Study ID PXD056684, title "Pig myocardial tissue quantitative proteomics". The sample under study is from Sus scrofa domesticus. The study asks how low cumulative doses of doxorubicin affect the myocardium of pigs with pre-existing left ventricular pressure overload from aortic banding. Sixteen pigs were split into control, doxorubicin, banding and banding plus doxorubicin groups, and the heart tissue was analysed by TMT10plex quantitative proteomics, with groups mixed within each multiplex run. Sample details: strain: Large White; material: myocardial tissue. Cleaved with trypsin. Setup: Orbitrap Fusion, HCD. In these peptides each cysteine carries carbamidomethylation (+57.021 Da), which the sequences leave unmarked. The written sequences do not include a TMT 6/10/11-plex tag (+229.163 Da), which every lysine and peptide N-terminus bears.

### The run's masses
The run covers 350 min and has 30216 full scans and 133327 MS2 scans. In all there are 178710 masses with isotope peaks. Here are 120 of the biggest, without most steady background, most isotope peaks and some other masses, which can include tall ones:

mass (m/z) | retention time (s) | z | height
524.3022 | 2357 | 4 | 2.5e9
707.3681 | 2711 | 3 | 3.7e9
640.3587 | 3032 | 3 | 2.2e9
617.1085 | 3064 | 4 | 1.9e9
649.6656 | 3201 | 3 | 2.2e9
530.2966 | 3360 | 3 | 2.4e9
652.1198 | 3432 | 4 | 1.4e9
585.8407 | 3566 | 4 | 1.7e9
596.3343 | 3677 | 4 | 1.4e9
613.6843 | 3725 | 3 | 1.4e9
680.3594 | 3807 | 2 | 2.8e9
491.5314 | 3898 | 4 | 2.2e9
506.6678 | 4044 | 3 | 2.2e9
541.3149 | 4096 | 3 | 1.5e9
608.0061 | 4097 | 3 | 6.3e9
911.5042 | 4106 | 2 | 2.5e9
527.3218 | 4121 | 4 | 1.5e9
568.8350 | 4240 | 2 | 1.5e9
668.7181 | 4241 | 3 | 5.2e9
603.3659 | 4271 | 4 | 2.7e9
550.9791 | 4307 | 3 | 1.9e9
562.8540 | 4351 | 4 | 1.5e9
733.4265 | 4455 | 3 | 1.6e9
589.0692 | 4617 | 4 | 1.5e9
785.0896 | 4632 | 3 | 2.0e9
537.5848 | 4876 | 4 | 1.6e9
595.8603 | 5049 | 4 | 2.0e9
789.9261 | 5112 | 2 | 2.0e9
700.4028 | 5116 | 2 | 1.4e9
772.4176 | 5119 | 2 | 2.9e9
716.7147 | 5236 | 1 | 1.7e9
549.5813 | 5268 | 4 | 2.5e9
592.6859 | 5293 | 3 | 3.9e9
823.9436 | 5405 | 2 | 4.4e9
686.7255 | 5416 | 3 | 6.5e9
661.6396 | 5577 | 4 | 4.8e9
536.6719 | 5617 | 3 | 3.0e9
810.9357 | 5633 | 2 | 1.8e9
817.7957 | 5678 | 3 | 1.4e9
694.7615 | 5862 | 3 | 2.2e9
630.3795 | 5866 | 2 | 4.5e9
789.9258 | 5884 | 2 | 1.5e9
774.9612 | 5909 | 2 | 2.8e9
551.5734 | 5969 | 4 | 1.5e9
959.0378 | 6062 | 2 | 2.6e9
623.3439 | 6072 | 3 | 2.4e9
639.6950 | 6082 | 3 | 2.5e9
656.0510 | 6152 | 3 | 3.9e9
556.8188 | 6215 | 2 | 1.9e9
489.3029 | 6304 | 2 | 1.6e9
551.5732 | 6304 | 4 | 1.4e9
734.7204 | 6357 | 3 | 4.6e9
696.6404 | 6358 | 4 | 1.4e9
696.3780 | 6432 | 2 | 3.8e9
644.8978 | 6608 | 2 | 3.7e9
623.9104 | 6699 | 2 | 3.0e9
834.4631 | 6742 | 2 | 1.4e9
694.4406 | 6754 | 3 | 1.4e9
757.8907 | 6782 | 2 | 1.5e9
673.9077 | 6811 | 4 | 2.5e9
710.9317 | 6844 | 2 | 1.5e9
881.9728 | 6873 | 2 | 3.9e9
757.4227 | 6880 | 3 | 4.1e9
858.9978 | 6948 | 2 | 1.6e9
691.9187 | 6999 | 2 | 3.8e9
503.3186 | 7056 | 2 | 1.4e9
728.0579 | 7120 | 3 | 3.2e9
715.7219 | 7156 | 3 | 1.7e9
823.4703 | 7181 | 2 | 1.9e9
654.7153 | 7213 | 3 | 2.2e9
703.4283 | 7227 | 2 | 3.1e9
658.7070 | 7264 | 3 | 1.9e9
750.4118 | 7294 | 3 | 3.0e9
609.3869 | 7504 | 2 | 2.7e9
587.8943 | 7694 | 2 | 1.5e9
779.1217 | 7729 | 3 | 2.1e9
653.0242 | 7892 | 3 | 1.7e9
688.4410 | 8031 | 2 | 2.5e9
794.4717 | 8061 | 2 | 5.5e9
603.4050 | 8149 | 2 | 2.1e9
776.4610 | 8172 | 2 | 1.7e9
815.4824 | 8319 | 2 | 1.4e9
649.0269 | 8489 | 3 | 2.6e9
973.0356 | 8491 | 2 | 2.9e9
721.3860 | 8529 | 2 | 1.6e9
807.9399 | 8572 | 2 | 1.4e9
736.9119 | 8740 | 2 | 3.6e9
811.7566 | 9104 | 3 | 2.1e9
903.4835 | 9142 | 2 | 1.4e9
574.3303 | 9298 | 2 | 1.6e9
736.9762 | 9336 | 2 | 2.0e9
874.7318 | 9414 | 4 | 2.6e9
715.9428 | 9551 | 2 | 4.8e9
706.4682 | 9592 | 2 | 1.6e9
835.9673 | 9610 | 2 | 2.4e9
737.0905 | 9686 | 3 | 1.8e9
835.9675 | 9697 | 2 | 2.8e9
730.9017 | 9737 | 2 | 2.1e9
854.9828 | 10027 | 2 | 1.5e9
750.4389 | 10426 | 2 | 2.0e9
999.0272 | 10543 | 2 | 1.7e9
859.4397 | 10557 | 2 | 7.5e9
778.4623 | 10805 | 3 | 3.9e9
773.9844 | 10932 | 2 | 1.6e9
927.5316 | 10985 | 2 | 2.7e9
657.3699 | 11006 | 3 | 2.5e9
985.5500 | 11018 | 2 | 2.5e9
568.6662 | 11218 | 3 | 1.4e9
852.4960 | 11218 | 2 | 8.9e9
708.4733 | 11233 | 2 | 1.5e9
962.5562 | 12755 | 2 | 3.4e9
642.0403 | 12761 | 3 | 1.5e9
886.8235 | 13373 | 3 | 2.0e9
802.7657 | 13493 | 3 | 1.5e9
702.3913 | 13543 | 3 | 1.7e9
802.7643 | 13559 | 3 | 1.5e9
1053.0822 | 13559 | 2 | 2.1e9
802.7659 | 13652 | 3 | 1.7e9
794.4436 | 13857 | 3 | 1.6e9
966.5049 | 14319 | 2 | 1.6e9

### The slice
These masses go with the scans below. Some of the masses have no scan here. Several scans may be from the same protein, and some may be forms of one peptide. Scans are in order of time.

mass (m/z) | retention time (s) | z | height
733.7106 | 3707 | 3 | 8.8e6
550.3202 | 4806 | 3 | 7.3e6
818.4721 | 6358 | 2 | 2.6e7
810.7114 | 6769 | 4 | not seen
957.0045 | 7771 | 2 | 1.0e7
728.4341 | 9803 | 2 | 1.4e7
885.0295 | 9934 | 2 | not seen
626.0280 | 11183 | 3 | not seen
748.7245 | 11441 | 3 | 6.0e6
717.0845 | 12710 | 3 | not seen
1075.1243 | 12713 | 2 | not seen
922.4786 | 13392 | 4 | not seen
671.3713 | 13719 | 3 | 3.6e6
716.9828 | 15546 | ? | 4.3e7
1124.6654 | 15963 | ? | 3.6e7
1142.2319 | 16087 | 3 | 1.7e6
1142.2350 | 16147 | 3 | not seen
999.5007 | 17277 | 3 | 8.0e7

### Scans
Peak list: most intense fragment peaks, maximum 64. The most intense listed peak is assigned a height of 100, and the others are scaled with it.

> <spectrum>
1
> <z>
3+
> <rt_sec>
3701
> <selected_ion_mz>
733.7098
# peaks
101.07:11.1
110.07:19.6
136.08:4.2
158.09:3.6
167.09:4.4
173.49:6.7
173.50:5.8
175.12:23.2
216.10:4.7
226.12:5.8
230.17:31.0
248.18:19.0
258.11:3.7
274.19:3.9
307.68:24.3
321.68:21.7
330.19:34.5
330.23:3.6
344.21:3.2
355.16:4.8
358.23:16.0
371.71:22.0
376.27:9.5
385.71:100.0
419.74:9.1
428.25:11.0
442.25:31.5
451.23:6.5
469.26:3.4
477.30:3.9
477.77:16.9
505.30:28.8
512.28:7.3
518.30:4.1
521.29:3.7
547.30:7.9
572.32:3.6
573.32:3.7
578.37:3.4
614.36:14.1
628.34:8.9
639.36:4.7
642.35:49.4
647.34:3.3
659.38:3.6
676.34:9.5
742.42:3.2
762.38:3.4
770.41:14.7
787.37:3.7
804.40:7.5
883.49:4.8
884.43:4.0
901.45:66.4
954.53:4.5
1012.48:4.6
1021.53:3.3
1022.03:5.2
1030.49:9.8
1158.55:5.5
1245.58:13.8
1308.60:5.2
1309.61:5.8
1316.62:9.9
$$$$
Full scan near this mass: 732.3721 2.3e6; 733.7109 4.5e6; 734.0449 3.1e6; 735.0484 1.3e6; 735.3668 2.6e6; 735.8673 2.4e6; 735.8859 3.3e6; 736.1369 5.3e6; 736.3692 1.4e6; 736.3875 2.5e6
Sequences that fit:
#1 QFHQLASQEPQECLVR, near certain
Assigned peaks: 101.07 [immonium Q]; 110.07 [immonium H]; 158.09 [y1-NH3]; 175.12 [y1]; 216.10 [int(SQ)]; 226.12 [int(PQ)]; 230.17 [cleaved tag]; 258.11 [int(QE)]; 274.19 [y2]; 321.68 [b3++]; 330.23 [a1]; 355.16 [int(QEP)]; 358.23 [b1]; 385.71 [b4++]; 442.25 [b5++]; 451.23 [y7++]; 469.26 [b6-NH3++]; 477.30 [a2]; 477.77 [b6++]; 505.30 [b2]; 512.28 [b7-H2O++]; 521.29 [b7++]; 547.30 [y4]; 614.36 [a3]; 642.35 [b3]; 676.34 [y5]; 742.42 [a4]; 770.41 [b4]; 787.37 [y6-NH3]; 804.40 [y6]; 883.49 [b5]; 884.43 [y7-NH3]; 901.45 [y7]; 954.53 [b6]; 1012.48 [y8-H2O]; 1030.49 [y8]; 1158.55 [y9]; 1245.58 [y10]; 1316.62 [y11]

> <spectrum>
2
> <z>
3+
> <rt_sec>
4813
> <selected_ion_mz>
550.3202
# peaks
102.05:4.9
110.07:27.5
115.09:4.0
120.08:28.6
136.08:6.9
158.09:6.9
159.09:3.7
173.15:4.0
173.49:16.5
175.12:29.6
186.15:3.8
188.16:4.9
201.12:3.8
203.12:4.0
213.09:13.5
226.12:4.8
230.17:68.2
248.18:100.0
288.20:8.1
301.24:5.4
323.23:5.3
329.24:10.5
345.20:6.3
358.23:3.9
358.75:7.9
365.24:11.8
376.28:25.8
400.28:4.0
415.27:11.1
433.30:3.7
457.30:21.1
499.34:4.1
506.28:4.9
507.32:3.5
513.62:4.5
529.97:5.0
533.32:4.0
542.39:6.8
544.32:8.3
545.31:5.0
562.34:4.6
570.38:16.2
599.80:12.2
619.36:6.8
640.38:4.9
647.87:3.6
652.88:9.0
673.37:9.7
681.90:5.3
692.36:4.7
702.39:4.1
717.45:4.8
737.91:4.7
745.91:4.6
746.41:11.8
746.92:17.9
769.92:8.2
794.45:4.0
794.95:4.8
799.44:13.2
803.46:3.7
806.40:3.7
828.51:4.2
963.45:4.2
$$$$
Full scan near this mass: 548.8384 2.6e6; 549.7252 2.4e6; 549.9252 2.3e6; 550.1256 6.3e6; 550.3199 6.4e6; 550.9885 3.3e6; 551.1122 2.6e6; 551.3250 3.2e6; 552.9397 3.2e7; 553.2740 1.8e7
Sequences that fit:
#1 DLSQMEALKR, very likely
Assigned peaks: 102.05 [immonium E]; 158.09 [y1-NH3]; 175.12 [y1]; 230.17 [cleaved tag]; 323.23 [y3++]; 345.20 [b1]; 358.75 [y4++]; 545.31 [b3]; 652.88 [y9++]; 673.37 [b4]; 828.51 [y5-NH3]

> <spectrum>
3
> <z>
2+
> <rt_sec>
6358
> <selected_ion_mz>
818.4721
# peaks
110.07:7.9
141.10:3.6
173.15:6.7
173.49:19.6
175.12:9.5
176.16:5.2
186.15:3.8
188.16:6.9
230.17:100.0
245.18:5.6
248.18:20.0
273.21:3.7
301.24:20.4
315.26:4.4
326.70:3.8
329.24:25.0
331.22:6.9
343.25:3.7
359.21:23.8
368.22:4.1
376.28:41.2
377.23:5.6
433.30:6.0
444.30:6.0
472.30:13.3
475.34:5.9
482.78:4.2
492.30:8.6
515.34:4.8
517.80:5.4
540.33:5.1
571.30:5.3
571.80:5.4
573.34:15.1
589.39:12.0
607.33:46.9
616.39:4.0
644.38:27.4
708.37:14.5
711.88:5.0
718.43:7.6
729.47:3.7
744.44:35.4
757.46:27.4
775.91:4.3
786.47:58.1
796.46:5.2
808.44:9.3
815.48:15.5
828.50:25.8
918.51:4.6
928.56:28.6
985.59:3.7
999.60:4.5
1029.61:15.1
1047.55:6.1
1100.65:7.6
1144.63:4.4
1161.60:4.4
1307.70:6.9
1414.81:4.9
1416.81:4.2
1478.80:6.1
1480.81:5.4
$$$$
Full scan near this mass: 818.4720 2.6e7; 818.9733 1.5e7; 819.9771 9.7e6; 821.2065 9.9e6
Sequences that fit:
#1 VYDTPLENVK, near certain
Assigned peaks: 230.17 [cleaved tag]; 301.24 [a1]; 329.24 [b1]; 376.28 [y1]; 475.34 [y2]; 492.30 [b2]; 589.39 [y3]; 607.33 [b3]; 708.37 [b4]; 718.43 [y4]; 918.51 [b6]; 928.56 [y6]; 1029.61 [y7]; 1047.55 [b7]; 1144.63 [y8]; 1161.60 [b8]; 1307.70 [y9]

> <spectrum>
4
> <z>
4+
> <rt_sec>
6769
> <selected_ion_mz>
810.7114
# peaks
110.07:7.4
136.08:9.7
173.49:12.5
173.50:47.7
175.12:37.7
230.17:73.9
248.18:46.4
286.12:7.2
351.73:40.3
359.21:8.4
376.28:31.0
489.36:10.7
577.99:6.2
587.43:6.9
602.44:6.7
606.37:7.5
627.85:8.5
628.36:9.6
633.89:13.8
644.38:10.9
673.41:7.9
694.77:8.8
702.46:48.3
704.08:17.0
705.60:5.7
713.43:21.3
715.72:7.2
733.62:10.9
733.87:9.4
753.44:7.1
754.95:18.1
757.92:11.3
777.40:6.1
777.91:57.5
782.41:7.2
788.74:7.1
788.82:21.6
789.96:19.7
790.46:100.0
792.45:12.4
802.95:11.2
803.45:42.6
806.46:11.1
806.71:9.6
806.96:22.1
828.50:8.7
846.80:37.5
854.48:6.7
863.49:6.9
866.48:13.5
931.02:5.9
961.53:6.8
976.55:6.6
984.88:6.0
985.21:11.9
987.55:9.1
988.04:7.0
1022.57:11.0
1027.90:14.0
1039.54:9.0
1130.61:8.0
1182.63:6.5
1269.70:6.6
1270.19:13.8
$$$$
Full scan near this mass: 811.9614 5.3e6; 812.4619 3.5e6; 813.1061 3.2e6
Sequences that fit:
#1 KDPSEDKEDIEGNLLRPTGVALR, very likely
Assigned peaks: 175.12 [y1]; 230.17 [cleaved tag]; 351.73 [b2++]; 577.99 [b9+++]; 587.43 [b1]; 633.89 [y12++]; 702.46 [b2]; 704.08 [y17+++]; 713.43 [y7]; 715.72 [b13+++]; 754.95 [y14++]; 803.45 [y15-H2O++]; 806.46 [parent-NH3++++]; 806.71 [parent-NH3++++ isotope]; 806.96 [parent-NH3++++ 2nd isotope]; 846.80 [y21+++]; 866.48 [b9++]; 984.88 [b21+++]; 985.21 [b21+++ isotope]; 1022.57 [b22+++]; 1130.61 [b6]; 1269.70 [y21++]; 1270.19 [y21++ isotope]

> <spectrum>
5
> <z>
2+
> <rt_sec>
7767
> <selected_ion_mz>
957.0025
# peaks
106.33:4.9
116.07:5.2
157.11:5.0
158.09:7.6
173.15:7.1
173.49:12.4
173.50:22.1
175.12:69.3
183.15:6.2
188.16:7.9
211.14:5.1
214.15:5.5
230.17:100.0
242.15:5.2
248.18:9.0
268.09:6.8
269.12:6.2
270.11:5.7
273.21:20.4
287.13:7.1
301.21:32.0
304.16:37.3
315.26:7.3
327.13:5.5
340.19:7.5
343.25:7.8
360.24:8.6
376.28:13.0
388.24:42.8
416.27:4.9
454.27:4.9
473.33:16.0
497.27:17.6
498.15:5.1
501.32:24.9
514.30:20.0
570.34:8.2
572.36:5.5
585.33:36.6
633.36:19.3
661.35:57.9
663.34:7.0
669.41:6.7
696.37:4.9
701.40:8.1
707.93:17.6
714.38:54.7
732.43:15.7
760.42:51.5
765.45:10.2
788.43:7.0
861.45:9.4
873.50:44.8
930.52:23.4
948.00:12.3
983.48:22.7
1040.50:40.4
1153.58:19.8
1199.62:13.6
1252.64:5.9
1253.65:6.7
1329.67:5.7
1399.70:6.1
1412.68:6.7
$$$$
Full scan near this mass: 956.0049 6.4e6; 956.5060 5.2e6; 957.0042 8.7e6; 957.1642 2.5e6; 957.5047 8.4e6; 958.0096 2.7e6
Sequences that fit:
#1 ASLCVLGPGDEAPLER, near certain
Assigned peaks: 157.11 [y1-H2O]; 158.09 [y1-NH3]; 175.12 [y1]; 183.15 [int(PL-CO)]; 211.14 [int(PL)]; 230.17 [cleaved tag]; 270.11 [int(PGD)]; 273.21 [a1]; 287.13 [y2-NH3]; 301.21 [b1]; 304.16 [y2]; 327.13 [int(GPGD)]; 340.19 [int(PLE)]; 360.24 [a2]; 388.24 [b2]; 473.33 [a3]; 497.27 [y4-NH3]; 501.32 [b3]; 514.30 [y4]; 585.33 [y5]; 633.36 [a4]; 661.35 [b4]; 696.37 [y6-H2O]; 714.38 [y6]; 732.43 [a5]; 760.42 [b5]; 873.50 [b6]; 930.52 [b7]; 948.00 [parent-H2O++]; 983.48 [y9]; 1040.50 [y10]; 1153.58 [y11]; 1199.62 [b10]; 1252.64 [y12]; 1253.65 [y12 isotope]; 1399.70 [b12]; 1412.68 [y13]

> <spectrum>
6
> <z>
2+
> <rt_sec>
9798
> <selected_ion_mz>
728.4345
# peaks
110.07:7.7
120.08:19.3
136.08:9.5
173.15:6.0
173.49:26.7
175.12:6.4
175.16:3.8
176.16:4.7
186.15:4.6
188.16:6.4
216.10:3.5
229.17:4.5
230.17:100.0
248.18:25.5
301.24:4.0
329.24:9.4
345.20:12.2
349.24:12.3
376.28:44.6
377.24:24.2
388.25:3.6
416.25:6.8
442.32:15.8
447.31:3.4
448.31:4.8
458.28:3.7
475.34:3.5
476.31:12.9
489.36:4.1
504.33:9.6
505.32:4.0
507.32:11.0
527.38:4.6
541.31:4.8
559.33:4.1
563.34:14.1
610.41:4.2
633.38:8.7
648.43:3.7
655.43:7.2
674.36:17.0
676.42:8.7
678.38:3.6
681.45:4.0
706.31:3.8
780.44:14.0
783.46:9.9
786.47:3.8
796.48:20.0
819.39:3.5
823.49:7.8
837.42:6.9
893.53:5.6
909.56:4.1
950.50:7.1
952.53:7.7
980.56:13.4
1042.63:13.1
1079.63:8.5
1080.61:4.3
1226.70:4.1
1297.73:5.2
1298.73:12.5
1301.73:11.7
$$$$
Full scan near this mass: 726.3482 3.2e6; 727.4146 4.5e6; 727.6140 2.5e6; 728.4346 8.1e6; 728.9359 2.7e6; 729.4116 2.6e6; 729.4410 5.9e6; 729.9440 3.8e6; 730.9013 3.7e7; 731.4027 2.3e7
Sequences that fit:
#1 FVSLFEQK, near certain
Assigned peaks: 120.08 [immonium F]; 230.17 [cleaved tag]; 349.24 [a1]; 376.28 [y1]; 377.24 [b1]; 448.31 [a2]; 476.31 [b2]; 504.33 [y2]; 563.34 [b3]; 633.38 [y3]; 648.43 [a4]; 676.42 [b4]; 780.44 [y4]; 823.49 [b5]; 893.53 [y5]; 952.53 [b6]; 980.56 [y6]; 1079.63 [y7]

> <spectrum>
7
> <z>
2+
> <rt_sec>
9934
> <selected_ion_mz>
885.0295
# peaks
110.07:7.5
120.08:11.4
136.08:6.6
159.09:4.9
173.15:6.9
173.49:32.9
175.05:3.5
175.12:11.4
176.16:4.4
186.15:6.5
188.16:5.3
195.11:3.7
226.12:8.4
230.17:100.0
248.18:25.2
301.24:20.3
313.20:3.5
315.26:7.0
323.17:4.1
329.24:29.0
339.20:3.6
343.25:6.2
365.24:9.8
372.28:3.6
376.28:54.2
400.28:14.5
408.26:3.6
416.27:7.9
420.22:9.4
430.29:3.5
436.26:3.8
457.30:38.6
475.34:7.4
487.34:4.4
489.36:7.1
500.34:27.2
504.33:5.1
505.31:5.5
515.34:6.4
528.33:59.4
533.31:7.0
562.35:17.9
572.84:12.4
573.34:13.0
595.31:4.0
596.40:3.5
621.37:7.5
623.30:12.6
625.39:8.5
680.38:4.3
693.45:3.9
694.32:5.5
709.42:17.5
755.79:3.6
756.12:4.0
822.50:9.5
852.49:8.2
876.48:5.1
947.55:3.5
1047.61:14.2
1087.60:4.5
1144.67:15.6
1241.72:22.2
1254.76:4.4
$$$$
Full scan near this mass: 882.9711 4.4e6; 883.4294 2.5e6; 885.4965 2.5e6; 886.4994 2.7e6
Sequences that fit:
#1 VAGAPPPQIFWK, near certain
Assigned peaks: 120.08 [immonium F]; 159.09 [immonium W]; 195.11 [int(PP)]; 226.12 [int(PQ)]; 230.17 [cleaved tag]; 301.24 [a1]; 323.17 [int(PPQ)]; 329.24 [b1]; 339.20 [int(PQI)]; 372.28 [a2]; 376.28 [y1]; 400.28 [b2]; 420.22 [int(PPPQ)]; 436.26 [int(PPQI)]; 457.30 [b3]; 500.34 [a4]; 528.33 [b4]; 533.31 [int(PPPQI)]; 562.35 [y2]; 572.84 [y7++]; 573.34 [y7++ isotope]; 621.37 [y8++]; 625.39 [b5]; 680.38 [int(PPPQIF)]; 709.42 [y3]; 822.50 [y4]; 947.55 [b8]; 1047.61 [y6]; 1144.67 [y7]; 1241.72 [y8]

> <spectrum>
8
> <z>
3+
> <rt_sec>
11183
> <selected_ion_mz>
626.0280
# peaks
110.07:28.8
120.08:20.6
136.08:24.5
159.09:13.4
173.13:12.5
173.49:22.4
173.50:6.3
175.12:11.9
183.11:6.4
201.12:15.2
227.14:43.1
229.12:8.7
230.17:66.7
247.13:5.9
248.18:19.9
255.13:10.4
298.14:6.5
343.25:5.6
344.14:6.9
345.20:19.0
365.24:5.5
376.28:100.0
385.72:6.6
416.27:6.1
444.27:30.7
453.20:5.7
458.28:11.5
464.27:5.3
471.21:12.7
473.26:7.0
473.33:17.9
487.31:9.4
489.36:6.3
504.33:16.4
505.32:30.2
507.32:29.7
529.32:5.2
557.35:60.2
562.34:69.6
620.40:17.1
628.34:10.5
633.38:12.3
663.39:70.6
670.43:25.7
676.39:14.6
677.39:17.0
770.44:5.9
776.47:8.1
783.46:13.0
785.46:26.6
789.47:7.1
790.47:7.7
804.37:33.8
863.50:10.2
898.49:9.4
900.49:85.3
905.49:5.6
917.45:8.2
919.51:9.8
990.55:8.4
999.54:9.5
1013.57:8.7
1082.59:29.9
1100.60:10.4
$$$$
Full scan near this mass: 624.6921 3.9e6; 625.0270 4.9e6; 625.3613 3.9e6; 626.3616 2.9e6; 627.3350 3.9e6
Sequences that fit:
#1 DVILDDLSITGEK, near certain
Assigned peaks: 173.13 [int(LS-CO)]; 183.11 [int(LS-H2O)]; 201.12 [int(LS)]; 229.12 [int(LD)]; 230.17 [cleaved tag]; 344.14 [int(LDD)]; 345.20 [b1]; 376.28 [y1]; 416.27 [a2]; 444.27 [b2]; 487.31 [y2-H2O]; 505.32 [y2]; 557.35 [b3]; 562.34 [y3]; 663.39 [y4]; 670.43 [b4]; 776.47 [y5]; 785.46 [b5]; 863.50 [y6]; 900.49 [b6]; 1013.57 [b7]; 1082.59 [b8-H2O]; 1100.60 [b8]
Probable co-eluting peptide: LDAFIEALHQEK (3+, m/z 624.69): 458.28 [b2]; 529.32 [b3]; 633.38 [y3]; 676.39 [b4]; 770.44 [y4]; 789.47 [b5]

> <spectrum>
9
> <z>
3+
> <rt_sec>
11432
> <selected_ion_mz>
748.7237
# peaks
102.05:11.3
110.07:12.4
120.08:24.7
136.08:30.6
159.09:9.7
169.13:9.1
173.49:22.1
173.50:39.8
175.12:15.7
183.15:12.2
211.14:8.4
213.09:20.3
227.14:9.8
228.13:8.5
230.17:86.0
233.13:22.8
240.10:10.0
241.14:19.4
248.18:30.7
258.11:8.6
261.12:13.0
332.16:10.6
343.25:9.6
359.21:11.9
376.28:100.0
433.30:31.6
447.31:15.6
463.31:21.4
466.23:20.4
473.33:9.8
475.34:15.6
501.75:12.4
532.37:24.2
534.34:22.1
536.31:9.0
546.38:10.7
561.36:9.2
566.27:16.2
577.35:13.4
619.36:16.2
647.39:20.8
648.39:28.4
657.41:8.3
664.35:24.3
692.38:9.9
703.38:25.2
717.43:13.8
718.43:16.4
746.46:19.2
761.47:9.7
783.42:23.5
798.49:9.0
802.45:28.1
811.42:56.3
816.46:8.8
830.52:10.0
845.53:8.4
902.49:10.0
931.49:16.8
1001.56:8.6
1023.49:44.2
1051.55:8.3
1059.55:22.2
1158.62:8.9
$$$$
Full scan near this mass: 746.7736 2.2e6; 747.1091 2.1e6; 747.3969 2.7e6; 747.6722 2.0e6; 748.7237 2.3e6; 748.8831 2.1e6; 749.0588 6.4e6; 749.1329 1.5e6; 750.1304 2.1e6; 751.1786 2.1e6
Sequences that fit:
#1 EFTGFPDPYAELNTGK, near certain
Assigned peaks: 102.05 [immonium E]; 120.08 [immonium F]; 136.08 [immonium Y]; 230.17 [cleaved tag]; 332.16 [int(PYA)]; 359.21 [b1]; 376.28 [y1]; 433.30 [y2]; 534.34 [y3]; 648.39 [y4]; 664.35 [b4]; 761.47 [y5]; 783.42 [a5]; 811.42 [b5]; 1023.49 [b7]

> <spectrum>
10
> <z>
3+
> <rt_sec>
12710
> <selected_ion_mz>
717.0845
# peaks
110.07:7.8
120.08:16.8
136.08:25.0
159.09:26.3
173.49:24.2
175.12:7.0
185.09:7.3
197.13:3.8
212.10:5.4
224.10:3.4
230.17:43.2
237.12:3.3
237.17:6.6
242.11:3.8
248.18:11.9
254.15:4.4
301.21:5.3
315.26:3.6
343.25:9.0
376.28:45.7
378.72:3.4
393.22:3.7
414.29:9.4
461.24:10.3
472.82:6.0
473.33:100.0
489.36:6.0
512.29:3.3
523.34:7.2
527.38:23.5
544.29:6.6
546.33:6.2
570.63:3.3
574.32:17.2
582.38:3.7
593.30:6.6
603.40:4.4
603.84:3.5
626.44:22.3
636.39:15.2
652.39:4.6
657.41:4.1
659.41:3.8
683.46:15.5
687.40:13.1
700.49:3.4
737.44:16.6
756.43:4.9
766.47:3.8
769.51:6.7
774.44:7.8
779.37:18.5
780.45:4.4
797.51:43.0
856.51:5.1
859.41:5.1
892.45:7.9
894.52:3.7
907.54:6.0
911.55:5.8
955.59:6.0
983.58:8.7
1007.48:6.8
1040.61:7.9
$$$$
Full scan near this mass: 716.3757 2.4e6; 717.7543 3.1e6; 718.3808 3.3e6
Sequences that fit:
#1 LALVGNWGTTGLTYPK, near certain
Assigned peaks: 136.08 [immonium Y]; 159.09 [immonium W]; 230.17 [cleaved tag]; 237.17 [y2++]; 315.26 [a1]; 343.25 [b1]; 376.28 [y1]; 414.29 [b2]; 473.33 [y2]; 527.38 [b3]; 626.44 [b4]; 636.39 [y3]; 683.46 [b5]; 737.44 [y4]; 769.51 [a6]; 797.51 [b6]; 907.54 [y6]; 955.59 [a7]; 983.58 [b7]; 1040.61 [b8]
Probable co-eluting peptide: ACLISM(ox)GYDLGEAEFAR (3+, m/z 716.68): 175.12 [y1]; 393.22 [y3]; 461.24 [b2]; 574.32 [b3]; 593.30 [y5]; 687.40 [b4]; 774.44 [b5]; 779.37 [y7]; 892.45 [y8]; 1007.48 [y9]

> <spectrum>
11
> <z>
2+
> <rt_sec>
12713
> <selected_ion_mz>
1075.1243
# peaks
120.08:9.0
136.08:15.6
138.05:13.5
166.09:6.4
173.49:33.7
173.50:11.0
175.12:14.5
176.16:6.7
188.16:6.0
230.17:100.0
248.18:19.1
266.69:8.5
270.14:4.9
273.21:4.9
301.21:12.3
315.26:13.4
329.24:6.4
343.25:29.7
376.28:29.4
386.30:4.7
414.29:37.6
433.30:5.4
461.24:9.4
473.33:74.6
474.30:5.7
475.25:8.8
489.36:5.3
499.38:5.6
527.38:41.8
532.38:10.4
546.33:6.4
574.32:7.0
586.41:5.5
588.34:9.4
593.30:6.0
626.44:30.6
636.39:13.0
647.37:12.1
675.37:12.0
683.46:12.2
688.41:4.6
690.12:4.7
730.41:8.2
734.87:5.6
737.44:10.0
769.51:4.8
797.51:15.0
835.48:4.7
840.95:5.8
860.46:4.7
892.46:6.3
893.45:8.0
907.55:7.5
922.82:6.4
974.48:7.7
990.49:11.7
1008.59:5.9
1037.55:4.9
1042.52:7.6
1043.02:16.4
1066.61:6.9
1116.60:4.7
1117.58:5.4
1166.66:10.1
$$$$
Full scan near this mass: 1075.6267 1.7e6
Same neutral mass as scan 10, at another charge and at about the same time. Recurring here: scan 10's b4, b5, b6, y1, y2, y3, y4 and y6.
Sequences that fit:
#1 LALVGNWGTTGLTYPK, near certain
Assigned peaks: 136.08 [immonium Y]; 230.17 [cleaved tag]; 315.26 [a1]; 343.25 [b1]; 376.28 [y1]; 386.30 [a2]; 414.29 [b2]; 473.33 [y2]; 475.25 [int(LTYP)]; 499.38 [a3]; 527.38 [b3]; 626.44 [b4]; 636.39 [y3]; 683.46 [b5]; 737.44 [y4]; 797.51 [b6]; 907.55 [y6]; 1008.59 [y7]; 1066.61 [parent-NH3++]; 1166.66 [y9]

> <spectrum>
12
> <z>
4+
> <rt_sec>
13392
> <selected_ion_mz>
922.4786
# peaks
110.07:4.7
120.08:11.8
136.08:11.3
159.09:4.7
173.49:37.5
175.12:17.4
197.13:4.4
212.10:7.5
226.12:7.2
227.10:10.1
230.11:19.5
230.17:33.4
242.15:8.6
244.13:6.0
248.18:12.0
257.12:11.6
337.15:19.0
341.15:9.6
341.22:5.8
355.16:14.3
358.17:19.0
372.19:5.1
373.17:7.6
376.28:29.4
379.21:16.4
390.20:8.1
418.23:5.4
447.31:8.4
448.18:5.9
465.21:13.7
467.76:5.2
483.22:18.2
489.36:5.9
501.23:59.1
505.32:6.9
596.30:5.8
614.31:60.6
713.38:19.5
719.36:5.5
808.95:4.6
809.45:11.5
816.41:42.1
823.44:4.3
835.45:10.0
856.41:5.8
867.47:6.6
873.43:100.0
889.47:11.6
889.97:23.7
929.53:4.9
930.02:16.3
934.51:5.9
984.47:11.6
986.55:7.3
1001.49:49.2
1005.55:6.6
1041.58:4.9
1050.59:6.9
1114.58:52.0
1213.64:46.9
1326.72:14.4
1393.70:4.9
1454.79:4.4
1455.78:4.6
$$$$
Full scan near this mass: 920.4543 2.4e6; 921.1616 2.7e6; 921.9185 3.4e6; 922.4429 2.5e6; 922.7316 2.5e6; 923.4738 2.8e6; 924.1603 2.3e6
Sequences that fit:
#1 GANFCLKVFRAEDLPQM(ox)DDAVMDNVK, toss-up
Assigned peaks: 120.08 [immonium F]; 230.17 [cleaved tag]; 376.28 [y1]; 418.23 [y5++]; 467.76 [y6++]; 835.45 [y5]; 934.51 [y6]; 1005.55 [y7]; 1454.79 [y21++]

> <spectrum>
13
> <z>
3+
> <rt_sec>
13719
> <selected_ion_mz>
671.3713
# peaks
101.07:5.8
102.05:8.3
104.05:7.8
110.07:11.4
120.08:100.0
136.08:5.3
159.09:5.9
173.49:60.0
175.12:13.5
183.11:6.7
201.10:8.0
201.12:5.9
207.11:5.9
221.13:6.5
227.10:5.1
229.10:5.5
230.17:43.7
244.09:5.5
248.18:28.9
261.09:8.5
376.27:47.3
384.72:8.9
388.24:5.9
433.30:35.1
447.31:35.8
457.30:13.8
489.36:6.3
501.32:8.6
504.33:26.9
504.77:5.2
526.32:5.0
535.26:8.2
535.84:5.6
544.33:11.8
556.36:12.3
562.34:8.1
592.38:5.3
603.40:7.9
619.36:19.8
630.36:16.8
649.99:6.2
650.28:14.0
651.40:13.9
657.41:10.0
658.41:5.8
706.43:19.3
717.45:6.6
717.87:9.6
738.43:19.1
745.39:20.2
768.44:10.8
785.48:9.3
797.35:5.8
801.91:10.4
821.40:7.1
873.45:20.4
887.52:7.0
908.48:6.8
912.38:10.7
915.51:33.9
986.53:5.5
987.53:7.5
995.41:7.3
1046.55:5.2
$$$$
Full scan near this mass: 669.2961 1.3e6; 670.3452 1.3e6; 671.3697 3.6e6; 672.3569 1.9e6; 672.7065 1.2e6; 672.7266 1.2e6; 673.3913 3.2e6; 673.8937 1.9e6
Sequences that fit:
#1 NLVDPFMEVSFAGK, near certain
Assigned peaks: 102.05 [immonium E]; 104.05 [immonium M]; 120.08 [immonium F]; 230.17 [cleaved tag]; 376.27 [y1]; 433.30 [y2]; 457.30 [b2]; 504.33 [y3]; 556.36 [b3]; 651.40 [y4]; 738.43 [y5]; 768.44 [b5]; 887.52 [a6]; 915.51 [b6]; 1046.55 [b7]

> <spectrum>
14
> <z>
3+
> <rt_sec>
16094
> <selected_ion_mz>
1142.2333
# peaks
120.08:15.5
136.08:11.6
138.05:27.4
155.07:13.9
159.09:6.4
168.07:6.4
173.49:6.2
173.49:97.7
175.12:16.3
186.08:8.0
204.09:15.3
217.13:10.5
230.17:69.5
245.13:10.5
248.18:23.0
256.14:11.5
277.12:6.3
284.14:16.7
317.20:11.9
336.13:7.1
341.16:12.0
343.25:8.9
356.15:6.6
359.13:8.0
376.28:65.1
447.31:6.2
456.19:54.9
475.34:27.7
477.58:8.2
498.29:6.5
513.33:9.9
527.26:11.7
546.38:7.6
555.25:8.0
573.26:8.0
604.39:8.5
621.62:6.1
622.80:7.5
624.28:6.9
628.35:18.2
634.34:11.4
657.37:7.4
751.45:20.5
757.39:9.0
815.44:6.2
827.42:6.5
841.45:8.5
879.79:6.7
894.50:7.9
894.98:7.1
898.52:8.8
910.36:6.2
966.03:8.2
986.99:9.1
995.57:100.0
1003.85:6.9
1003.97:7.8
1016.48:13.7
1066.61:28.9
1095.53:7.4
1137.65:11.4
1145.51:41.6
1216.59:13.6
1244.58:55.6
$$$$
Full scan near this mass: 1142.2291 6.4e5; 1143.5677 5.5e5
Sequences that fit:
#1 SPVDESGDEVPWGDVSVESSAAPFFEVK, near certain
Assigned peaks: 120.08 [immonium F]; 159.09 [immonium W]; 217.13 [int(PF-CO)]; 230.17 [cleaved tag]; 245.13 [int(PF)]; 256.14 [int(PW-CO)]; 277.12 [int(FE)]; 284.14 [int(PW)]; 317.20 [b1]; 341.16 [int(PWG)]; 359.13 [int(WGD)]; 376.28 [y1]; 456.19 [int(PWGD)]; 475.34 [y2]; 498.29 [y6++]; 513.33 [b3]; 555.25 [int(PWGDV)]; 604.39 [y3]; 628.35 [b4]; 751.45 [y4]; 757.39 [b5]; 898.52 [y5]; 995.57 [y6]; 1016.48 [b8]; 1066.61 [y7]; 1137.65 [y8]; 1145.51 [b9]; 1216.59 [a10]; 1244.58 [b10]

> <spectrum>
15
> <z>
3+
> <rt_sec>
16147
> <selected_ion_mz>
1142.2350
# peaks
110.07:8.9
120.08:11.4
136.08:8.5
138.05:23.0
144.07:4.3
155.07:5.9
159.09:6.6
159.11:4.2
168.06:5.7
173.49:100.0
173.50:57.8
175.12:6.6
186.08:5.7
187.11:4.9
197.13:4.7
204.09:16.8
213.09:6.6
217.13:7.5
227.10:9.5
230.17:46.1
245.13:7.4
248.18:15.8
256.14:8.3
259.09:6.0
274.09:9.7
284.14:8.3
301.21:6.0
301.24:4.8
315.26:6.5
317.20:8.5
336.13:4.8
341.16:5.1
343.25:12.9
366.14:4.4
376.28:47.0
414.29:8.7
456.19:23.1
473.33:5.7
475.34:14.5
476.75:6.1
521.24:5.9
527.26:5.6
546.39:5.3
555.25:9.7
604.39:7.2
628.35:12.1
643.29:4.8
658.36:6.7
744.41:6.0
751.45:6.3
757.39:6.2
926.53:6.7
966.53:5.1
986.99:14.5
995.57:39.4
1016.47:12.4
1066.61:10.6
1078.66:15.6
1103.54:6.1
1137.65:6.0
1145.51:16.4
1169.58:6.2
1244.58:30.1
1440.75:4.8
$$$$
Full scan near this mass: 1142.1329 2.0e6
Same precursor as scan 14. Shared peaks include scan 14's b10, y1, y2, y3, y4, y6, y7 and y8.
Sequences that fit:
#1 SPVDESGDEVPWGDVSVESSAAPFFEVK, near certain
Assigned peaks: 120.08 [immonium F]; 159.09 [immonium W]; 230.17 [cleaved tag]; 317.20 [b1]; 341.16 [int(PWG)]; 376.28 [y1]; 456.19 [int(PWGD)]; 475.34 [y2]; 521.24 [int(PFFE)]; 555.25 [int(PWGDV)]; 604.39 [y3]; 628.35 [b4]; 751.45 [y4]; 757.39 [b5]; 995.57 [y6]; 1016.47 [b8]; 1066.61 [y7]; 1137.65 [y8]; 1145.51 [b9]; 1244.58 [b10]; 1440.75 [y11]

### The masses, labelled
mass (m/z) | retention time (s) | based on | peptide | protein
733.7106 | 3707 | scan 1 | QFHQLASQEPQECLVR | Dysferlin (A0A8D0WS70)
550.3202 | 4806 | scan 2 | DLSQMEALKR | Dysferlin (A0A8D0WS70)
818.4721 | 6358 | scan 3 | VYDTPLENVK | Dysferlin (A0A8D0WS70)
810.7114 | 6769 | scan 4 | KDPSEDKEDIEGNLLRPTGVALR | Dysferlin (A0A8D0WS70)
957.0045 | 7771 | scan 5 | ASLCVLGPGDEAPLER | Dysferlin (A0A8D0WS70)
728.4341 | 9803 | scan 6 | FVSLFEQK | Dysferlin (A0A8D0WS70)
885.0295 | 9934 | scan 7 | VAGAPPPQIFWK | Palladin (A0A8D1TUU9)
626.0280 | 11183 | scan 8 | DVILDDLSITGEK | Dysferlin (A0A8D0WS70)
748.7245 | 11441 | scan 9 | EFTGFPDPYAELNTGK | Dysferlin (A0A8D0WS70)
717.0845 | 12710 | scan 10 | LALVGNWGTTGLTYPK | Dysferlin (A0A8D0WS70)
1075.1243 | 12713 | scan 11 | LALVGNWGTTGLTYPK | Dysferlin (A0A8D0WS70)
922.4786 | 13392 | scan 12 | GANFCLKVFRAEDLPQM(ox)DDAVMDNVK (uncertain) | Dysferlin (A0A8D0WS70), if the peptide is right
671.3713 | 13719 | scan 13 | NLVDPFMEVSFAGK | Dysferlin (A0A8D0WS70)
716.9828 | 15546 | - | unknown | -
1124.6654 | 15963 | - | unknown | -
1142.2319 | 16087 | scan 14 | SPVDESGDEVPWGDVSVESSAAPFFEVK | Palladin (A0A8D1TUU9)
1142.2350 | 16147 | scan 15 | SPVDESGDEVPWGDVSVESSAAPFFEVK | Palladin (A0A8D1TUU9)
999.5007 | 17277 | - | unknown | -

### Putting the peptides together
- Scans 1, 2, 3, 4, 5, 6, 8, 9, 10, 11 and 13: 10 peptides of Dysferlin (A0A8D0WS70). These scans cover residues 373-411, 448-461, 565-580, 922-937, 1083-1092, 1559-1568, 1621-1636, 1877-1889 and 2011-2018 of its 2123 residues. Scan 12 may belong here too.
- Scans 7, 14 and 15: 2 peptides of Palladin (A0A8D1TUU9). These scans cover residues 949-976 and 1227-1238 of its 1353 residues.